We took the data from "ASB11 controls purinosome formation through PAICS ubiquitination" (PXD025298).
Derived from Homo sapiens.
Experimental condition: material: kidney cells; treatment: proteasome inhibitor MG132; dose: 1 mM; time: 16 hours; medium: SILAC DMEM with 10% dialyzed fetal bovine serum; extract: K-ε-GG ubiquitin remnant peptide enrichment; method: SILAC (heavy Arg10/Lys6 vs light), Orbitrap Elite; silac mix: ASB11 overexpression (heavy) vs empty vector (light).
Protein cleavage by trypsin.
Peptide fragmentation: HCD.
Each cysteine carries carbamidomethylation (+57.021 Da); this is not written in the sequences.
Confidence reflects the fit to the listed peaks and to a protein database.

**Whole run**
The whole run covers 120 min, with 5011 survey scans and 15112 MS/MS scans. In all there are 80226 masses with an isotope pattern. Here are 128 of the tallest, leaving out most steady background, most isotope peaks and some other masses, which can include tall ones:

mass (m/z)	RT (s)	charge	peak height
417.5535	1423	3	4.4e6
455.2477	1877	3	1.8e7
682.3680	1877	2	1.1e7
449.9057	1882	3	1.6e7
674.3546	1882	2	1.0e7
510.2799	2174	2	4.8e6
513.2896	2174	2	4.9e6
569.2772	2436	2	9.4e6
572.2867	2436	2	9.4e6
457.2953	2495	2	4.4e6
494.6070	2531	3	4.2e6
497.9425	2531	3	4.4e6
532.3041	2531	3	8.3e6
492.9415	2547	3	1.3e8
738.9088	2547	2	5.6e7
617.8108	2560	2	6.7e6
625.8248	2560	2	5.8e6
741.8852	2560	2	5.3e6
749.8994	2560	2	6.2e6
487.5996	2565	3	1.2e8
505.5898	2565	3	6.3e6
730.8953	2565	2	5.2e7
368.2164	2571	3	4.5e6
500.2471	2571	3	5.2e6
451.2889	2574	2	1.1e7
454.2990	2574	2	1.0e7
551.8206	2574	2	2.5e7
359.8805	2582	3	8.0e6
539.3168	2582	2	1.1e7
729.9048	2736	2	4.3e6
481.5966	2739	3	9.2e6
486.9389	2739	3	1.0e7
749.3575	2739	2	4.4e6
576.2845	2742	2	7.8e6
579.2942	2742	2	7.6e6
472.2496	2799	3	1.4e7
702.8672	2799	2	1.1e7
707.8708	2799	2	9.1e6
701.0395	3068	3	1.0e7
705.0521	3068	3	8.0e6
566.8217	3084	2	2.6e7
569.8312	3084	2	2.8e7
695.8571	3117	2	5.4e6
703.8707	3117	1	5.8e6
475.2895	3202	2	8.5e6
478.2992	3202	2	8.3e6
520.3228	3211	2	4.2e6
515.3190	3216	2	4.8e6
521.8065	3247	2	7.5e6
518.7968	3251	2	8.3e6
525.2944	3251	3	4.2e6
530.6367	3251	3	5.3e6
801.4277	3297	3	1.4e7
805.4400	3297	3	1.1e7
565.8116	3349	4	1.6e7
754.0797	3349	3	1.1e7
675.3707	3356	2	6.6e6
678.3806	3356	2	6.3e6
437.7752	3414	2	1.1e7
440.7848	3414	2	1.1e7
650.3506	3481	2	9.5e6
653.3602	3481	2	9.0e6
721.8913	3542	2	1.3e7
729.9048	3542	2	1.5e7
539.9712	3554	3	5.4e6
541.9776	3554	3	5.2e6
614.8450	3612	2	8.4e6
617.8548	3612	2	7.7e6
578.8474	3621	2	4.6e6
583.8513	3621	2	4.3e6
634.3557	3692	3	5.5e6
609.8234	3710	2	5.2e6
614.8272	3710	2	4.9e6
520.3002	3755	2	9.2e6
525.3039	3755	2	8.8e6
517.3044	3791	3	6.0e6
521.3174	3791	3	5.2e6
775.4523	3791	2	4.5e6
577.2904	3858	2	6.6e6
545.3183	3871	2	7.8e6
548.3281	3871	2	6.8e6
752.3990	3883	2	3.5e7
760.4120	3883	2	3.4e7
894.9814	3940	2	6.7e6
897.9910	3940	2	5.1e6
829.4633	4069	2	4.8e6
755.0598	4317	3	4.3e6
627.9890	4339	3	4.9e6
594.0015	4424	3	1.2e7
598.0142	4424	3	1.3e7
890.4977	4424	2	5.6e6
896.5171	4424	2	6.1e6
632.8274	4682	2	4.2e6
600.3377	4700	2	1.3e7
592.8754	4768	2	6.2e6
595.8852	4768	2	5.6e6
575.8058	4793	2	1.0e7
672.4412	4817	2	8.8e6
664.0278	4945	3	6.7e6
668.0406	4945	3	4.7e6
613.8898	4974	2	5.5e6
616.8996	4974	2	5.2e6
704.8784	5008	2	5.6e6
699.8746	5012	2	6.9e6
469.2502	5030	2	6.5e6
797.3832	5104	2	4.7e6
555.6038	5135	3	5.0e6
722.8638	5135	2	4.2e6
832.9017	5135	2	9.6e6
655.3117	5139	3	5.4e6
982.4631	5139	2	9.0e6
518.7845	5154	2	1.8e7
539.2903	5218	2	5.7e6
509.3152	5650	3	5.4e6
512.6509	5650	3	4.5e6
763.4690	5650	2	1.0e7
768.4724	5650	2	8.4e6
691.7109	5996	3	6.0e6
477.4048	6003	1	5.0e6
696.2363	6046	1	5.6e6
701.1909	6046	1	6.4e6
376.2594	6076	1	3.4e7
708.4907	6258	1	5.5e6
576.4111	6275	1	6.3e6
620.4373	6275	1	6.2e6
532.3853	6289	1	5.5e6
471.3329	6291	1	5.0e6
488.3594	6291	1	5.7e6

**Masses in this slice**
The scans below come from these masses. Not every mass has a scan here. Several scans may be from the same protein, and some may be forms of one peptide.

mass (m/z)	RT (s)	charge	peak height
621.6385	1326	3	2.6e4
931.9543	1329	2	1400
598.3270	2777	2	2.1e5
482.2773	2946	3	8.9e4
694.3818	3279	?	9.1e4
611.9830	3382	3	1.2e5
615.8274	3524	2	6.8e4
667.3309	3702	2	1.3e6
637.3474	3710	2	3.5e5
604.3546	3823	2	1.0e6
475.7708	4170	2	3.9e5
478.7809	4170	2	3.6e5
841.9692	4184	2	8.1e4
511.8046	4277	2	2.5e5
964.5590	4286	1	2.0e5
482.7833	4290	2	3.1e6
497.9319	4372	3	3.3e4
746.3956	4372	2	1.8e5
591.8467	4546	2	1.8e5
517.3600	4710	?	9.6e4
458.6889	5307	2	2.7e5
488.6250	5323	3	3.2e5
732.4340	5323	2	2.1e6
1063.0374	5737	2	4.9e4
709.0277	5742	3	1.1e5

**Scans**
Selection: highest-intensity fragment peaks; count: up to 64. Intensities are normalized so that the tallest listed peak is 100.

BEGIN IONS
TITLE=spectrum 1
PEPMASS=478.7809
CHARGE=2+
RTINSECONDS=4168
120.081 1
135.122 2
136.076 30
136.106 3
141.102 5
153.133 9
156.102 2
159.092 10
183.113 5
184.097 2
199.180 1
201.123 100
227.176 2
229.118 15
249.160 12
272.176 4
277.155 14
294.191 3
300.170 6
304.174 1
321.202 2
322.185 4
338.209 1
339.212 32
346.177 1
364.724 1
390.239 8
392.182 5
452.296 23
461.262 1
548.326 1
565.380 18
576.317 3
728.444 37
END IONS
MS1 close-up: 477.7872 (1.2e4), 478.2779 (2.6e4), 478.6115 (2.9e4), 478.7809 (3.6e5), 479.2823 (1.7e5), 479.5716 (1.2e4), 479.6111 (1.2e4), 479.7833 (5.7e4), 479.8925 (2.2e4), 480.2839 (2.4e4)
Possible identities:
1) DLYILWK[Label:13C(6)] (0.99)
Ions assigned: 153.13 [y1], 339.21 [y2], 452.30 [y3], 565.38 [y4], 728.44 [y5], 364.72 [y5(2+)], 229.12 [b2], 392.18 [b3], 135.12 [y1-18], 136.11 [y1-17], 321.20 [y2-18], 322.19 [y2-17], 201.12 [a2], 199.18 [internal IL-28], 227.18 [internal IL], 249.16 [internal LY-28], 272.18 [internal LW-28], 277.16 [internal LY], 300.17 [internal LW], 390.24 [internal LYI], 576.32 [internal YILW], 136.08 [Imm-Y], 159.09 [Imm-W]

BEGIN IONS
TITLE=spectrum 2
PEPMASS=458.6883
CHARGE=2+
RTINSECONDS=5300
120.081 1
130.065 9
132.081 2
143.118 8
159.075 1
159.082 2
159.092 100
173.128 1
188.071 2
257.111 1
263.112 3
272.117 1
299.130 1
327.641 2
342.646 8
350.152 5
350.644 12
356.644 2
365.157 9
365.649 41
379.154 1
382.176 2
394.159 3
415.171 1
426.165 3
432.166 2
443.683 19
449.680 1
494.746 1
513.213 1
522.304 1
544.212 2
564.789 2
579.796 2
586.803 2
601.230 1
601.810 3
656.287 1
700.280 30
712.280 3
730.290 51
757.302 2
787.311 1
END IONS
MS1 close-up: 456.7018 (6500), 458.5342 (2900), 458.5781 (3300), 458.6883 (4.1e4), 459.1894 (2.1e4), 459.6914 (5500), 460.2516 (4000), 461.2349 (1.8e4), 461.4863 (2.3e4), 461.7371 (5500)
Possible identities: unassigned

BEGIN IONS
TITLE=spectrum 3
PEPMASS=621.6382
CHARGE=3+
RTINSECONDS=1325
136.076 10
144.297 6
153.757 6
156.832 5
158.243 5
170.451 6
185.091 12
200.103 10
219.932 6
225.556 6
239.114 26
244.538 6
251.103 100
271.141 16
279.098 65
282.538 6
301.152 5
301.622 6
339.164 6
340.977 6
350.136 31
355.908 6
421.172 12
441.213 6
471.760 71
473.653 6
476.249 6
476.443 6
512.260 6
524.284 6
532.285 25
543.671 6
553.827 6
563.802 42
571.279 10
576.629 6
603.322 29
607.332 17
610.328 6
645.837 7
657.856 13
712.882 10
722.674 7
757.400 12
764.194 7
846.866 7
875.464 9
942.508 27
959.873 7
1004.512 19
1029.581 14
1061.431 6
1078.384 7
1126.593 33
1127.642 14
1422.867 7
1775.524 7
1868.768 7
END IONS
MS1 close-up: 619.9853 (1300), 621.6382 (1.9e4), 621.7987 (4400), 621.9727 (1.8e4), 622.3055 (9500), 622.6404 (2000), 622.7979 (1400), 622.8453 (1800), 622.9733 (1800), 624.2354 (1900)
Possible identities:
1) DYAAQTSPSPK[GG]AGAATGR (0.99)
Ions assigned: 532.29 [y6], 603.32 [y7], 942.51 [y9], 471.76 [y9(2+)], 1126.59 [y11], 563.80 [y11(2+)], 279.10 [b2], 350.14 [b3], 421.17 [b4], 251.10 [a2], 185.09 [internal SP], 200.10 [internal AQ], 271.14 [internal AAQ], 301.15 [internal AQT], 524.28 [internal PSPK[GG]], 610.33 [internal PK[GG]AGAA], 136.08 [Imm-Y]

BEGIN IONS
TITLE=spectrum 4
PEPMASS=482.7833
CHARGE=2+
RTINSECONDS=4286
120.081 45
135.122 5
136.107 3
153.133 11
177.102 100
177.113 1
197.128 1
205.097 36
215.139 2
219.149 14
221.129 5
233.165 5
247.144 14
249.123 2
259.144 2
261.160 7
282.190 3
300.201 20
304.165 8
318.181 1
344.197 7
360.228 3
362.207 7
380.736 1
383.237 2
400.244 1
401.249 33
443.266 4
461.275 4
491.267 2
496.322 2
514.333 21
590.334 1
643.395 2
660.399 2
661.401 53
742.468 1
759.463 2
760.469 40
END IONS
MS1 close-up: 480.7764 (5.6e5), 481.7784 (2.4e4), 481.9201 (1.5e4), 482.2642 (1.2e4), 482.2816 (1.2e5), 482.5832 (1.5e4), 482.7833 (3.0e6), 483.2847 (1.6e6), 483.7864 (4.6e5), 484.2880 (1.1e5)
Possible identities:
1) GFVFITFK[Label:13C(6)] (0.99)
Ions assigned: 153.13 [y1], 300.20 [y2], 401.25 [y3], 514.33 [y4], 661.40 [y5], 760.47 [y6], 380.74 [y6(2+)], 205.10 [b2], 304.17 [b3], 135.12 [y1-18], 136.11 [y1-17], 282.19 [y2-18], 383.24 [y3-18], 496.32 [y4-18], 643.40 [y5-18], 177.10 [a2], 197.13 [internal IT-18], 215.14 [internal IT], 219.15 [internal FV-28], 221.13 [internal TF-28], 233.17 [internal FI-28], 247.14 [internal FV], 249.12 [internal TF], 261.16 [internal FI], 344.20 [internal FIT-18], 360.23 [internal VFI], 362.21 [internal FIT], 461.28 [internal VFIT], 120.08 [Imm-F]

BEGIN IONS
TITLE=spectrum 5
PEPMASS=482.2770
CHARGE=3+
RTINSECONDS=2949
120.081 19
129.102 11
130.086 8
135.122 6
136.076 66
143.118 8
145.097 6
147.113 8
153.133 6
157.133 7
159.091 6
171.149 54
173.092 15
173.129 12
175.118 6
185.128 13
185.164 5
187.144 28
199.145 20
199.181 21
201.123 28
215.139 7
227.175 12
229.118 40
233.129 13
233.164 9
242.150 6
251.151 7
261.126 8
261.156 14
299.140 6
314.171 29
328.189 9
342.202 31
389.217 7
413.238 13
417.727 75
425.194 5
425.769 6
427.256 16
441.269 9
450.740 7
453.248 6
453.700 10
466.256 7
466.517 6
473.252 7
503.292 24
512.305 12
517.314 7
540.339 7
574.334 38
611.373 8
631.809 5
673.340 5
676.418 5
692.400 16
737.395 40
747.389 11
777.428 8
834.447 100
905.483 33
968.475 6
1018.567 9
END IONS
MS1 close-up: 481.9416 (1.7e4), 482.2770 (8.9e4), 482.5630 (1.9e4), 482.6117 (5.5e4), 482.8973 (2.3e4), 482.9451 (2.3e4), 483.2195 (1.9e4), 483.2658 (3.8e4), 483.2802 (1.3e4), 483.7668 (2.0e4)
Possible identities:
1) VVDLLAPYAK[GG]GGK (0.99)
Ions assigned: 147.11 [y1], 261.16 [y3], 503.29 [y4], 574.33 [y5], 737.40 [y6], 834.45 [y7], 417.73 [y7(2+)], 905.48 [y8], 453.25 [y8(2+)], 1018.57 [y9], 199.15 [b2], 314.17 [b3], 427.26 [b4], 540.34 [b5], 611.37 [b6], 129.10 [y1-18], 130.09 [y1-17], 171.15 [a2], 157.13 [internal LA-28], 185.13 [internal LA], 199.18 [internal LL-28], 201.12 [internal DL-28], 227.18 [internal LL], 229.12 [internal DL], 233.13 [internal PY-28], 261.13 [internal PY], 328.19 [internal VDL], 342.20 [internal DLL], 413.24 [internal DLLA], 441.27 [internal VDLL], 136.08 [Imm-Y]

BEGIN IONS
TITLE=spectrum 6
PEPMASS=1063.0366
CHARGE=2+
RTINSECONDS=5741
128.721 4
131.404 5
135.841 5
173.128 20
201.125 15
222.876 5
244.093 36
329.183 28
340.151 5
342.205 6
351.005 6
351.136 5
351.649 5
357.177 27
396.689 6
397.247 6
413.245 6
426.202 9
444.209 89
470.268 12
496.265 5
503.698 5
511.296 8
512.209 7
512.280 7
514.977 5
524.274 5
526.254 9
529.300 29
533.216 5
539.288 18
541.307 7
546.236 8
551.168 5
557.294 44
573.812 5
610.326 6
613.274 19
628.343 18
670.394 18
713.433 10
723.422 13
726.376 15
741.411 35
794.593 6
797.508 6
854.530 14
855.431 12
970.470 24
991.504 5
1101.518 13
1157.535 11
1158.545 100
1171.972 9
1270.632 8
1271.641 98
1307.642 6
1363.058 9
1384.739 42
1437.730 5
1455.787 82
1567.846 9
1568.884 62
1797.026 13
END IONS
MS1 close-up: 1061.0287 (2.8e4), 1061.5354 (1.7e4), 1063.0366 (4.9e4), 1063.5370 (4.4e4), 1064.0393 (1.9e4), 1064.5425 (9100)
Possible identities:
1) SLQDIIAILGMDELSEEDK[Label:13C(6)] (0.99)
Ions assigned: 526.25 [y4], 613.27 [y5], 726.38 [y6], 855.43 [y7], 201.13 [b2], 329.18 [b3], 444.21 [b4], 557.29 [b5], 670.39 [b6], 741.41 [b7], 854.53 [b8], 1270.63 [b12], 1437.73 [y13-18], 426.20 [b4-18], 539.29 [b5-18], 723.42 [b7-18], 173.13 [a2], 529.30 [a5], 342.21 [internal DII], 357.18 [internal LQD], 413.25 [internal DIIA], 470.27 [internal LQDI]

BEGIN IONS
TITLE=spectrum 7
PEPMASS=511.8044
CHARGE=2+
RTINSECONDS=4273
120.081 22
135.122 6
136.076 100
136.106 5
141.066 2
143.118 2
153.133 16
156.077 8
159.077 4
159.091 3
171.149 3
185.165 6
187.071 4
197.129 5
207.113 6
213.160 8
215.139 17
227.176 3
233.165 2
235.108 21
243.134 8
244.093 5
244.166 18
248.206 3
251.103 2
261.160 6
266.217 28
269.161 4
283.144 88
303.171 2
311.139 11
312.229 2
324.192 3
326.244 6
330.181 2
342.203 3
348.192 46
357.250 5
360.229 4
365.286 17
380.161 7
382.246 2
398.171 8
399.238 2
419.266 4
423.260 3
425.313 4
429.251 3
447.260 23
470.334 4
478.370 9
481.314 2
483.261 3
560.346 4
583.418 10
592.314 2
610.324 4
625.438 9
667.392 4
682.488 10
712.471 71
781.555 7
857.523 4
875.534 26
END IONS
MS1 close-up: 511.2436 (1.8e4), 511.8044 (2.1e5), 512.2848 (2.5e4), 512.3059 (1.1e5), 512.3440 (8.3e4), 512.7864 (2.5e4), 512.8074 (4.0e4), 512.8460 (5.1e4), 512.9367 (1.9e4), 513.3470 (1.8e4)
Possible identities:
1) FYSFLVLK[Label:13C(6)] (0.99)
Ions assigned: 153.13 [y1], 266.22 [y2], 365.29 [y3], 478.37 [y4], 625.44 [y5], 712.47 [y6], 875.53 [y7], 311.14 [b2], 398.17 [b3], 135.12 [y1-18], 136.11 [y1-17], 248.21 [y2-18], 857.52 [y7-18], 380.16 [b3-18], 283.14 [a2], 185.17 [internal LV-28], 207.11 [internal SF-28], 213.16 [internal LV], 233.17 [internal FL-28], 235.11 [internal SF], 251.10 [internal YS], 261.16 [internal FL], 326.24 [internal LVL], 330.18 [internal SFL-18], 348.19 [internal SFL], 360.23 [internal FLV], 447.26 [internal SFLV], 120.08 [Imm-F], 136.08 [Imm-Y]

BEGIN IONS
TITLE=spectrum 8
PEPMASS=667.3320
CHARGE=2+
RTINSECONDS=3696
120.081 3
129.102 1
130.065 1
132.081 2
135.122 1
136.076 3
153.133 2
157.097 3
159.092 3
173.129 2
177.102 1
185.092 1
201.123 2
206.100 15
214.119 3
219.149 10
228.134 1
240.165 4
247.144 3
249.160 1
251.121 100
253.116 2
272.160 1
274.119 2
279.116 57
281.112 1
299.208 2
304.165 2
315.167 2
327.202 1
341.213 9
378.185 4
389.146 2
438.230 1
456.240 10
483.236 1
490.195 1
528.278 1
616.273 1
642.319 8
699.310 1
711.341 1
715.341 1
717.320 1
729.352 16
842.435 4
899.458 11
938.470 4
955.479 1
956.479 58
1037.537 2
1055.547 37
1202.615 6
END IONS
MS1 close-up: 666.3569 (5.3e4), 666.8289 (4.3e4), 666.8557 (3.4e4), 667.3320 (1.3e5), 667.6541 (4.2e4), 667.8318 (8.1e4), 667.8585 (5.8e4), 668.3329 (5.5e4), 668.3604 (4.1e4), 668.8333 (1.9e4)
Possible identities:
1) MFVGGLSWDTSK[Label:13C(6)] (0.99)
Ions assigned: 153.13 [y1], 240.17 [y2], 341.21 [y3], 456.24 [y4], 642.32 [y5], 729.35 [y6], 842.44 [y7], 899.46 [y8], 956.48 [y9], 1055.55 [y10], 528.28 [y10(2+)], 1202.62 [y11], 279.12 [b2], 378.19 [b3], 135.12 [y1-18], 438.23 [y4-18], 711.34 [y6-18], 938.47 [y9-18], 1037.54 [y10-18], 251.12 [a2], 129.10 [internal VG-28], 157.10 [internal VG], 173.13 [internal LS-28], 201.12 [internal LS], 214.12 [internal VGG], 219.15 [internal FV-28], 228.13 [internal GGL], 247.14 [internal FV], 274.12 [internal SW], 304.17 [internal FVG], 315.17 [internal GGLS], 327.20 [internal VGGL], 389.15 [internal SWD], 490.20 [internal SWDT], 120.08 [Imm-F], 159.09 [Imm-W]

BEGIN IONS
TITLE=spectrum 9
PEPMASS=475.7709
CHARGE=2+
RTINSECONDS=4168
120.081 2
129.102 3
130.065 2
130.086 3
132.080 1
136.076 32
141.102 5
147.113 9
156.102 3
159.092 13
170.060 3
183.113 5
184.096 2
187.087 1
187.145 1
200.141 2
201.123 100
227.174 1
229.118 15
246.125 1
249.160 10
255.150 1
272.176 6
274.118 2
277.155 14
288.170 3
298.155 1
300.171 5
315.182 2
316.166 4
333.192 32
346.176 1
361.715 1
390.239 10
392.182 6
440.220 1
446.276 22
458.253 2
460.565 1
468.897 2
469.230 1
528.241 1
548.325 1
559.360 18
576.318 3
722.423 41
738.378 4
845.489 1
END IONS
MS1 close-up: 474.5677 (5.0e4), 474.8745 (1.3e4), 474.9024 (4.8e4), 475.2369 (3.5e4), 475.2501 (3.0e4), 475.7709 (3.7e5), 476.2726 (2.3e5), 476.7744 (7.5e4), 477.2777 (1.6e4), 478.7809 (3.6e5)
Compared with scan 1, the neutral mass is about 6.02 Da lighter. Shared peaks include scan 1's b2 and b3. Moved by the same mass: scan 1's y1 to 147.11, y2 to 333.19, y3 to 446.28, y4 to 559.36, y5 to 722.42.
Possible identities:
1) DLYILWK (0.99)
Ions assigned: 147.11 [y1], 333.19 [y2], 446.28 [y3], 559.36 [y4], 722.42 [y5], 361.72 [y5(2+)], 229.12 [b2], 392.18 [b3], 129.10 [y1-18], 130.09 [y1-17], 315.18 [y2-18], 316.17 [y2-17], 201.12 [a2], 227.17 [internal IL], 249.16 [internal LY-28], 272.18 [internal LW-28], 277.16 [internal LY], 300.17 [internal LW], 390.24 [internal LYI], 576.32 [internal YILW], 136.08 [Imm-Y], 159.09 [Imm-W]

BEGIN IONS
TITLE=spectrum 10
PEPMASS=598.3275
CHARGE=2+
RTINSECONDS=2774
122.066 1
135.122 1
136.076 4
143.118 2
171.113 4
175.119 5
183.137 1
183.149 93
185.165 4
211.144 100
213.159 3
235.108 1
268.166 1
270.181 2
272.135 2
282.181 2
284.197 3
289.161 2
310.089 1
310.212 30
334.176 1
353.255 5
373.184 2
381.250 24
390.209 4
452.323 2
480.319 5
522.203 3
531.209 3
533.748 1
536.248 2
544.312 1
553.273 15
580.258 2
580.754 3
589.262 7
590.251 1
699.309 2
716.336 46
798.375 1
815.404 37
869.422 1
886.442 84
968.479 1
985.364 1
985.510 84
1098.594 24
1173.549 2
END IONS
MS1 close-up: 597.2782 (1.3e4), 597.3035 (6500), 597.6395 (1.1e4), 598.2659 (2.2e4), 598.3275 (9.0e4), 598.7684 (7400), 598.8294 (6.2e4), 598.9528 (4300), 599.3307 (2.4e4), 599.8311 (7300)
Possible identities:
1) PLVAVYYTNR (0.99)
Ions assigned: 175.12 [y1], 289.16 [y2], 390.21 [y3], 553.27 [y4], 716.34 [y5], 815.40 [y6], 886.44 [y7], 985.51 [y8], 1098.59 [y9], 211.14 [b2], 310.21 [b3], 381.25 [b4], 480.32 [b5], 272.14 [y2-17], 373.18 [y3-17], 536.25 [y4-17], 699.31 [y5-17], 798.38 [y6-17], 869.42 [y7-17], 968.48 [y8-17], 183.15 [a2], 353.26 [a4], 452.32 [a5], 143.12 [internal VA-28], 171.11 [internal VA], 185.17 [internal LV-28], 213.16 [internal LV], 270.18 [internal VAV], 284.20 [internal LVA], 334.18 [internal AVY], 136.08 [Imm-Y]

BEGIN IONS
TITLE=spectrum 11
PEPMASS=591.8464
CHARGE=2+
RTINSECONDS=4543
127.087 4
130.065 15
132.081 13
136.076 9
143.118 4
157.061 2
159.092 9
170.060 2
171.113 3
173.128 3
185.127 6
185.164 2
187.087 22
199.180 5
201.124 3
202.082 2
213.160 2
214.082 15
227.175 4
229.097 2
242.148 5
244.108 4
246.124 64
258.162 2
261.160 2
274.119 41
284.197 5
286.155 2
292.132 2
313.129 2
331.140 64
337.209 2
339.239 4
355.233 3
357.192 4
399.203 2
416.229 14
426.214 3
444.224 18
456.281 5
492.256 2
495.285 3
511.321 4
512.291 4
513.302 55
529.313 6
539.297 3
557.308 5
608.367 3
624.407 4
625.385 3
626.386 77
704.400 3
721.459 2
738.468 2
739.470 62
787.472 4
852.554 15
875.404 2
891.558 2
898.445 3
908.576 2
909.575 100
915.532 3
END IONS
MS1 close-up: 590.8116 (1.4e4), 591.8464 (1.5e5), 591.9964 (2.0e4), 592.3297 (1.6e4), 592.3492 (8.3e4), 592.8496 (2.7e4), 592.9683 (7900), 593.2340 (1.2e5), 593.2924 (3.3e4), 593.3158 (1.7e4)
Possible identities:
1) SWGLILGTLGR[Label:13C(6)15N(4)] (0.99)
Ions assigned: 185.13 [y1], 242.15 [y2], 355.23 [y3], 456.28 [y4], 513.30 [y5], 626.39 [y6], 739.47 [y7], 852.55 [y8], 909.58 [y9], 274.12 [b2], 331.14 [b3], 444.22 [b4], 557.31 [b5], 721.46 [y7-18], 891.56 [y9-18], 313.13 [b3-18], 426.21 [b4-18], 539.30 [b5-18], 246.12 [a2], 416.23 [a4], 529.31 [a5], 143.12 [internal GL-28], 171.11 [internal GL], 199.18 [internal LI-28], 227.18 [internal LI], 244.11 [internal WG], 284.20 [internal GLI], 357.19 [internal WGL], 159.09 [Imm-W]

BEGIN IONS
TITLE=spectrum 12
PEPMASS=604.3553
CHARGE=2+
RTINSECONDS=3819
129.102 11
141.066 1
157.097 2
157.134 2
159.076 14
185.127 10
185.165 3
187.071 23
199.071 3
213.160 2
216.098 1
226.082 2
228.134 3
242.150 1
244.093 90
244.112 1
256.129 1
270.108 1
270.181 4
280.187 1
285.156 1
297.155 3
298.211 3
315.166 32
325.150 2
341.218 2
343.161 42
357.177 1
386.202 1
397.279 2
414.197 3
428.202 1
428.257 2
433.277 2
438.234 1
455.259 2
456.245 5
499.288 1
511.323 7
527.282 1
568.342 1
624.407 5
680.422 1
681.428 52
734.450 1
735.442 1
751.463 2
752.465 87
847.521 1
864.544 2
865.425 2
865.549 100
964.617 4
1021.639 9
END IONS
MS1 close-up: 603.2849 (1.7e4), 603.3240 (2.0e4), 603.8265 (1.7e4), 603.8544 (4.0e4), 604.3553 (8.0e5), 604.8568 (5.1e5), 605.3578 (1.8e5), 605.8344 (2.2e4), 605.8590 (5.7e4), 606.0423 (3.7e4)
Possible identities:
1) LEPPFPALVPK (0.60)
2) SPARRGPGRPR selected as M+1 (0.15)
3) other (0.25)
Ions assigned (top candidate): 624.41 [y6], 129.10 [y1-18]

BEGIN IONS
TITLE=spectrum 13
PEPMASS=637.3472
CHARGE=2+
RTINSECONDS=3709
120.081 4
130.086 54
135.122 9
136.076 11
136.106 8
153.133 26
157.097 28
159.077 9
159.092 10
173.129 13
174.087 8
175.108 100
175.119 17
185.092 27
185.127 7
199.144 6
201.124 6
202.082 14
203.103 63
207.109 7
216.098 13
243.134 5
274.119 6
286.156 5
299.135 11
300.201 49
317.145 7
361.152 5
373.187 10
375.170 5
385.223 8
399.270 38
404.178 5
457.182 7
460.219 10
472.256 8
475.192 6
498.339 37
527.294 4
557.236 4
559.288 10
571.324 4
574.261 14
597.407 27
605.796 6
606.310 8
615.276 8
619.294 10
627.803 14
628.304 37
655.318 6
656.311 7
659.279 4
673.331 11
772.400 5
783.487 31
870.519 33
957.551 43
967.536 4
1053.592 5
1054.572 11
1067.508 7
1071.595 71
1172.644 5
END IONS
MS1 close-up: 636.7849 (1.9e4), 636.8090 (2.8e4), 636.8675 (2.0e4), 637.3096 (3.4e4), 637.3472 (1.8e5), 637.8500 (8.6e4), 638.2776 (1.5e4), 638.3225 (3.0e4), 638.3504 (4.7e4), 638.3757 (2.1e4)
Possible identities:
1) TTNSSWVVVFK[Label:13C(6)] (0.99)
Ions assigned: 153.13 [y1], 300.20 [y2], 399.27 [y3], 498.34 [y4], 597.41 [y5], 783.49 [y6], 870.52 [y7], 957.55 [y8], 1071.60 [y9], 1172.64 [y10], 203.10 [b2], 317.15 [b3], 404.18 [b4], 135.12 [y1-18], 136.11 [y1-17], 1053.59 [y9-18], 1054.57 [y9-17], 527.29 [y9-18(2+)], 185.09 [b2-18], 299.14 [b3-18], 659.28 [b6-18], 175.11 [a2], 174.09 [internal NS-28], 199.14 [internal VV], 202.08 [internal NS], 216.10 [internal TN], 274.12 [internal SW], 286.16 [internal WV], 361.15 [internal SSW], 373.19 [internal SWV], 385.22 [internal WVV], 460.22 [internal SSWV], 472.26 [internal SWVV], 475.19 [internal NSSW], 120.08 [Imm-F], 159.09 [Imm-W]

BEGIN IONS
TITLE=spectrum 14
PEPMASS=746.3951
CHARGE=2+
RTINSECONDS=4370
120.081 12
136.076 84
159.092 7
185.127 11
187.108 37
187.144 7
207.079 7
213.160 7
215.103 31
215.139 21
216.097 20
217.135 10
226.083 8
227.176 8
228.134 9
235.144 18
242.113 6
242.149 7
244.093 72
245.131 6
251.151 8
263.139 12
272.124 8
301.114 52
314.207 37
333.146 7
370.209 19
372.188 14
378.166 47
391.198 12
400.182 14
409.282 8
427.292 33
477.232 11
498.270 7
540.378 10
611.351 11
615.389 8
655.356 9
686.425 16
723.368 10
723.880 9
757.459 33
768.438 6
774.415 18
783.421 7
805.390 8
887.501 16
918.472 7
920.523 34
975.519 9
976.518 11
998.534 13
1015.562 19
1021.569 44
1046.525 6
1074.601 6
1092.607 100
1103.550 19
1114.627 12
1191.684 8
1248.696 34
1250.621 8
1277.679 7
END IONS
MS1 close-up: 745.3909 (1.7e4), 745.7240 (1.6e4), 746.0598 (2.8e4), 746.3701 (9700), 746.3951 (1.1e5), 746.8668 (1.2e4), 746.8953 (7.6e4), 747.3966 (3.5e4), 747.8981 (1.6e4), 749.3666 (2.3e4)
Possible identities:
1) NEGVATYAAAVLFR[Label:13C(6)15N(4)] (0.99)
Ions assigned: 185.13 [y1], 615.39 [y5], 686.43 [y6], 757.46 [y7], 920.52 [y8], 1021.57 [y9], 1092.61 [y10], 1191.68 [y11], 1248.70 [y12], 244.09 [b2], 301.11 [b3], 400.18 [b4], 1074.60 [y10-18], 226.08 [b2-18], 216.10 [a2], 372.19 [a4], 213.16 [internal VL], 228.13 [internal GVA], 242.15 [internal AAV], 120.08 [Imm-F], 136.08 [Imm-Y]

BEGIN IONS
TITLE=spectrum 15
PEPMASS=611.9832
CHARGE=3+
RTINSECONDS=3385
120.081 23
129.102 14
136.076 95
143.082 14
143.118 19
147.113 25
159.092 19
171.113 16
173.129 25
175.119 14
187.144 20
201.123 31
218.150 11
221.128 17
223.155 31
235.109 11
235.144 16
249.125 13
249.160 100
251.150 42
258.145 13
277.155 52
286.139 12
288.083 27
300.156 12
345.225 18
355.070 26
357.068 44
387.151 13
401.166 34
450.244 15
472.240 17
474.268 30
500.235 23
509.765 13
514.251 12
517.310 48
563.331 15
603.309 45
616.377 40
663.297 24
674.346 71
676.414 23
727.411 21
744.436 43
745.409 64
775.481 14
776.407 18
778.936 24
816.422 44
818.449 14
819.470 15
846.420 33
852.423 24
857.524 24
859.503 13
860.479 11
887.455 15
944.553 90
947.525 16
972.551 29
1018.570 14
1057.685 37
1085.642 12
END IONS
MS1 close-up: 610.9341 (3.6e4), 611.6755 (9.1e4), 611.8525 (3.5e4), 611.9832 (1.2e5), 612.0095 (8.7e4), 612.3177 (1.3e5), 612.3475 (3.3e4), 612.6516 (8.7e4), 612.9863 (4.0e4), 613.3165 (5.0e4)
Possible identities:
1) FSK[GG]VLEEAAAAEEGLR (0.99)
Ions assigned: 175.12 [y1], 345.23 [y3], 474.27 [y4], 603.31 [y5], 674.35 [y6], 816.42 [y8], 887.46 [y9], 235.11 [b2], 818.45 [b6], 509.77 [b8(2+)], 500.24 [y10-17(2+)], 300.16 [internal EGL], 387.15 [internal AEEG], 401.17 [internal EEAA], 120.08 [Imm-F]

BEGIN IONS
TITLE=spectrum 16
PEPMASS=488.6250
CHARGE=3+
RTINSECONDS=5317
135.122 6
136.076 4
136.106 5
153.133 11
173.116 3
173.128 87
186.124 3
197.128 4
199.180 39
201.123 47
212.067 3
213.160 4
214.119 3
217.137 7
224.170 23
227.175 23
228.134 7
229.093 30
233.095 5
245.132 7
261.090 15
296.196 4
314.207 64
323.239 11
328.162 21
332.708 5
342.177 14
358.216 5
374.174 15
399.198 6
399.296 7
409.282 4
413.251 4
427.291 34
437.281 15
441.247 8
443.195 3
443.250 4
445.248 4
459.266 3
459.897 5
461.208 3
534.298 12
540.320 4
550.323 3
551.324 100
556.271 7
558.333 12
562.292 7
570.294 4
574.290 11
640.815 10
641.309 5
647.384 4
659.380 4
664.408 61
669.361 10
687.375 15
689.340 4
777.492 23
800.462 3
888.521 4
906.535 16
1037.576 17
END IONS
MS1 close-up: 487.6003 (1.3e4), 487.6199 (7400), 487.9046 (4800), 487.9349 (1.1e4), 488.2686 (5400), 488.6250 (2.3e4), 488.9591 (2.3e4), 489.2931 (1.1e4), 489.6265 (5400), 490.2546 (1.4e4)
Possible identities:
1) TVLIMELINNVAK[Label:13C(6)] (0.99)
Ions assigned: 153.13 [y1], 224.17 [y2], 323.24 [y3], 437.28 [y4], 551.32 [y5], 664.41 [y6], 332.71 [y6(2+)], 777.49 [y7], 906.54 [y8], 1037.58 [y9], 201.12 [b2], 314.21 [b3], 427.29 [b4], 558.33 [b5], 687.38 [b6], 800.46 [b7], 135.12 [y1-18], 136.11 [y1-17], 534.30 [y5-17], 647.38 [y6-17], 888.52 [y8-18], 296.20 [b3-18], 409.28 [b4-18], 540.32 [b5-18], 669.36 [b6-18], 173.13 [a2], 399.30 [a4], 659.38 [a6], 186.12 [internal NV-28], 199.18 [internal LI-28], 213.16 [internal VL], 214.12 [internal NV], 217.14 [internal IM-28], 227.18 [internal LI], 228.13 [internal IN], 229.09 [internal NN], 233.10 [internal ME-28], 245.13 [internal IM], 261.09 [internal ME], 328.16 [internal NNV], 342.18 [internal INN], 358.22 [internal LIM], 374.17 [internal IME], 399.20 [internal NNVA], 441.25 [internal INNV]

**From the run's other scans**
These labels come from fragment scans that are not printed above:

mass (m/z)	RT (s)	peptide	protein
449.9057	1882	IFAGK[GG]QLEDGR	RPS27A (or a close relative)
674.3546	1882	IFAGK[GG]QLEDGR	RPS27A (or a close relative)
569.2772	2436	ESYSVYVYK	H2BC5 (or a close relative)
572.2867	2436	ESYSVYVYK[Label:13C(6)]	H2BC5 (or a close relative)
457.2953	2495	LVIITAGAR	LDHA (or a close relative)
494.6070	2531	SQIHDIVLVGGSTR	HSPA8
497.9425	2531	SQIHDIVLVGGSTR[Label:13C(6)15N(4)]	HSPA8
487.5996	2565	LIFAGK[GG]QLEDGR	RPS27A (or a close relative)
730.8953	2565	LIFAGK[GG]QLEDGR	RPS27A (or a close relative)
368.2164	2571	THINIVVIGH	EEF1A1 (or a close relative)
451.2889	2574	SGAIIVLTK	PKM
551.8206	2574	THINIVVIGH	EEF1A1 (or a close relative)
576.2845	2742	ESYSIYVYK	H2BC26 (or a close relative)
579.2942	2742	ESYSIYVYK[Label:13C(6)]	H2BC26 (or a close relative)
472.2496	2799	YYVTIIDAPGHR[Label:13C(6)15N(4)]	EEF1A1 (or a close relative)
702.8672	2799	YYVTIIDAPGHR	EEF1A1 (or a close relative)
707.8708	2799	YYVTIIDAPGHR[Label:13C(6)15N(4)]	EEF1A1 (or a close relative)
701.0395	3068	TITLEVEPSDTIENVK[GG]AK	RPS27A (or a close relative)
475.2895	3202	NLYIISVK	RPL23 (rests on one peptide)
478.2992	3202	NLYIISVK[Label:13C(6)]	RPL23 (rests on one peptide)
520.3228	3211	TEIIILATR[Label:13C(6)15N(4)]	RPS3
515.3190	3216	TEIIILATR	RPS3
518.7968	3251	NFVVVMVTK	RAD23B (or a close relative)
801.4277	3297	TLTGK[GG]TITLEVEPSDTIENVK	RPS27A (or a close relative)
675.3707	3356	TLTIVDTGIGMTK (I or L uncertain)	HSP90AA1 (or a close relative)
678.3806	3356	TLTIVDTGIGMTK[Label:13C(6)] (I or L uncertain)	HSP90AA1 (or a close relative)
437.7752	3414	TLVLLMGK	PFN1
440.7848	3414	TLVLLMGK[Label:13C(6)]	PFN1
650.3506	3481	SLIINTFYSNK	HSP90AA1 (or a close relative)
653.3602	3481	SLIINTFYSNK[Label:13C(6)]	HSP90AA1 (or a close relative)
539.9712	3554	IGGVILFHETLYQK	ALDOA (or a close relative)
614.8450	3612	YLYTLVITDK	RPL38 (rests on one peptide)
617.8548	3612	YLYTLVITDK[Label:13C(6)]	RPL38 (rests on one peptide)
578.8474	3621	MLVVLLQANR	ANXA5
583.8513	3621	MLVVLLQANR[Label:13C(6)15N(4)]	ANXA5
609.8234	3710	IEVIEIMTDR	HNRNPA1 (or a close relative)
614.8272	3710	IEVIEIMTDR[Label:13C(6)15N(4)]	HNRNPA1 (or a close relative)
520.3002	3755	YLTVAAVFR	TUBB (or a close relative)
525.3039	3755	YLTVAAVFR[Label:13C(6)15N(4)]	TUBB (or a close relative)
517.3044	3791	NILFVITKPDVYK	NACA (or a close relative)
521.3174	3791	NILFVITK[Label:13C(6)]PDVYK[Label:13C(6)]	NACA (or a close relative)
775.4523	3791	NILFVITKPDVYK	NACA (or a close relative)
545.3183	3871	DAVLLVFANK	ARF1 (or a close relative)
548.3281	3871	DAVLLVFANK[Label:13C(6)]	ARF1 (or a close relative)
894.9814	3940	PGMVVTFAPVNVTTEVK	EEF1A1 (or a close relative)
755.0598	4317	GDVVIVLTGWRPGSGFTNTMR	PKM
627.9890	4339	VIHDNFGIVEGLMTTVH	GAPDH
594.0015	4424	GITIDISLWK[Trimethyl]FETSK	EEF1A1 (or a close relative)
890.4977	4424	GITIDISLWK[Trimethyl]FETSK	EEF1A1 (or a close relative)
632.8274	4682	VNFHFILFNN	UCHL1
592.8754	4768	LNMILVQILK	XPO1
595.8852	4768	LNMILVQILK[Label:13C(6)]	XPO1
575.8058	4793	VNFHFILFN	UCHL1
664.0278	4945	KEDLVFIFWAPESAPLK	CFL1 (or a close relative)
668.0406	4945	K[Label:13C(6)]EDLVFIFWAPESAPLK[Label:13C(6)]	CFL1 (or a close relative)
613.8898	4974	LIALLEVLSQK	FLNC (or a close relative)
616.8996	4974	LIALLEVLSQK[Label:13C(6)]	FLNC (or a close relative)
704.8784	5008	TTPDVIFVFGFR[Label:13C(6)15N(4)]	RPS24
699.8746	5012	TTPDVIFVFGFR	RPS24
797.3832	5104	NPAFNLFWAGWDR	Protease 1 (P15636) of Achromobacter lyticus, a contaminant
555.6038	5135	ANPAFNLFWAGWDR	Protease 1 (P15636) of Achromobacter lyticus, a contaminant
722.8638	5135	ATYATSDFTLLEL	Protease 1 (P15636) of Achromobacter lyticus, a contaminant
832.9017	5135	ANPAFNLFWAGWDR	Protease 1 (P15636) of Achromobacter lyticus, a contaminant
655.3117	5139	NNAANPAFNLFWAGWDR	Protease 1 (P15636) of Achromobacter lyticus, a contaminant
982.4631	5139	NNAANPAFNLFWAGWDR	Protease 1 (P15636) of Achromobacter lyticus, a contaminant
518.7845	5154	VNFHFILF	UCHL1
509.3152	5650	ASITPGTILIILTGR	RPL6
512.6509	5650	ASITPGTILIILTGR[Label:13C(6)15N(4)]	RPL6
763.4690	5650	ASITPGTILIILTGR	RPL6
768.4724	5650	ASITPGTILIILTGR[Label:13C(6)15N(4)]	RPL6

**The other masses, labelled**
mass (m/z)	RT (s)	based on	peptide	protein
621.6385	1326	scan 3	DYAAQTSPSPK[GG]AGAATGR	ATP5F1B
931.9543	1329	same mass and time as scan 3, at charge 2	DYAAQTSPSPK[GG]AGAATGR	ATP5F1B
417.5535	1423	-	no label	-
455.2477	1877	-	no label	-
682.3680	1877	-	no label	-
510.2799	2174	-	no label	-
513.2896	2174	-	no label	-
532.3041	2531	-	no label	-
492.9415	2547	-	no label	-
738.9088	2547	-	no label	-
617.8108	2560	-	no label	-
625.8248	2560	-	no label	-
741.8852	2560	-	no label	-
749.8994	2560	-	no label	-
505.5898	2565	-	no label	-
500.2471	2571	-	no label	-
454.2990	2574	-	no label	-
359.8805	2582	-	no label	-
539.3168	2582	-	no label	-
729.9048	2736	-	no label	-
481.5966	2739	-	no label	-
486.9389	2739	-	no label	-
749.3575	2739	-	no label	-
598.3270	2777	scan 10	PLVAVYYTNR	STUB1
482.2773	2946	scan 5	VVDLLAPYAK[GG]GGK	ATP5F1B
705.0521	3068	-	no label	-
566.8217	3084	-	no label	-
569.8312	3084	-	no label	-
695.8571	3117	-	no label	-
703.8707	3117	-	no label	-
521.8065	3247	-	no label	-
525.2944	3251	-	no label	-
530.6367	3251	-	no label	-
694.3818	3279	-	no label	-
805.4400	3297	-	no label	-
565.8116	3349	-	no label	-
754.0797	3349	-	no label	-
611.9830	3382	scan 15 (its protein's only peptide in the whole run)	FSK[GG]VLEEAAAAEEGLR	DAPK3 (rests on one peptide)
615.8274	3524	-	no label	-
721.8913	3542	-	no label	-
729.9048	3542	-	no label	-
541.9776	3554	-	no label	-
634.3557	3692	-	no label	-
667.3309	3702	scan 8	MFVGGLSWDTSK[Label:13C(6)]	HNRNPAB
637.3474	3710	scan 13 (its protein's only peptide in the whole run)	TTNSSWVVVFK[Label:13C(6)]	PICALM (rests on one peptide)
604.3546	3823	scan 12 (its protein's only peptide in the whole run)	LEPPFPALVPK (uncertain)	PRR14L, if the peptide is right (rests on one peptide)
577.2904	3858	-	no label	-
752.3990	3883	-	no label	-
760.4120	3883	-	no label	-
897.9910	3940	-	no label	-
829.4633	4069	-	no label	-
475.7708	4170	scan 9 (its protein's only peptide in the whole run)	DLYILWK	DPP3 (rests on one peptide)
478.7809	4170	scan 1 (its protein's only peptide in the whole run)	DLYILWK[Label:13C(6)]	DPP3 (rests on one peptide)
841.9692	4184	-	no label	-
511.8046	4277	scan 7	FYSFLVLK[Label:13C(6)]	RAD21L1 (or a close relative)
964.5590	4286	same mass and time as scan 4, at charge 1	GFVFITFK[Label:13C(6)]	HNRNPAB
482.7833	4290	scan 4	GFVFITFK[Label:13C(6)]	HNRNPAB
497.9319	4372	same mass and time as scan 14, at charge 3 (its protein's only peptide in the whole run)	NEGVATYAAAVLFR[Label:13C(6)15N(4)]	CTNNB1 (rests on one peptide)
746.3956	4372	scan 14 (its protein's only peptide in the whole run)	NEGVATYAAAVLFR[Label:13C(6)15N(4)]	CTNNB1 (rests on one peptide)
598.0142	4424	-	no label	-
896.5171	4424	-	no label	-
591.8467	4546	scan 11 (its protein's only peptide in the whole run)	SWGLILGTLGR[Label:13C(6)15N(4)]	DPH1 (rests on one peptide)
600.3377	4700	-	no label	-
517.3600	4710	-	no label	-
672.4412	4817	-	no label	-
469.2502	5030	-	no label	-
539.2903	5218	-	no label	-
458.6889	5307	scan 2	no label	-
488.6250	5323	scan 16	TVLIMELINNVAK[Label:13C(6)]	ATP5F1B
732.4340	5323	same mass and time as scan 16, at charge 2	TVLIMELINNVAK[Label:13C(6)]	ATP5F1B
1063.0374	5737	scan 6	SLQDIIAILGMDELSEEDK[Label:13C(6)]	ATP5F1B
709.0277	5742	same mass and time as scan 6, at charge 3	SLQDIIAILGMDELSEEDK[Label:13C(6)]	ATP5F1B
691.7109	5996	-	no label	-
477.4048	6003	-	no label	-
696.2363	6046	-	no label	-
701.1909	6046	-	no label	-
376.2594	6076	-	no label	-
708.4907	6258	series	likely an ethoxylated polymer, in a series 44.026 Da apart in neutral mass	-
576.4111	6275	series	likely an ethoxylated polymer, in a series 44.026 Da apart in neutral mass	-
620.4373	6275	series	likely an ethoxylated polymer, in a series 44.026 Da apart in neutral mass	-
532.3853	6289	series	likely an ethoxylated polymer, in a series 44.026 Da apart in neutral mass	-
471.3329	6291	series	likely an ethoxylated polymer, in a series 44.026 Da apart in neutral mass	-
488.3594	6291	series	likely an ethoxylated polymer, in a series 44.026 Da apart in neutral mass	-

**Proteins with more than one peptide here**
- Scans 3, 5, 6 and 16: 4 peptides of ATP synthase F(1) complex subunit beta, mitochondrial (ATP5F1B, P06576). These scans cover residues 45-62, 189-201, 213-225 and 433-451 of its 529 residues.
- Scans 4 and 8: 2 peptides of Heterogeneous nuclear ribonucleoprotein A/B (HNRNPAB, Q99729). These scans cover residues 71-82 and 196-203 of its 332 residues.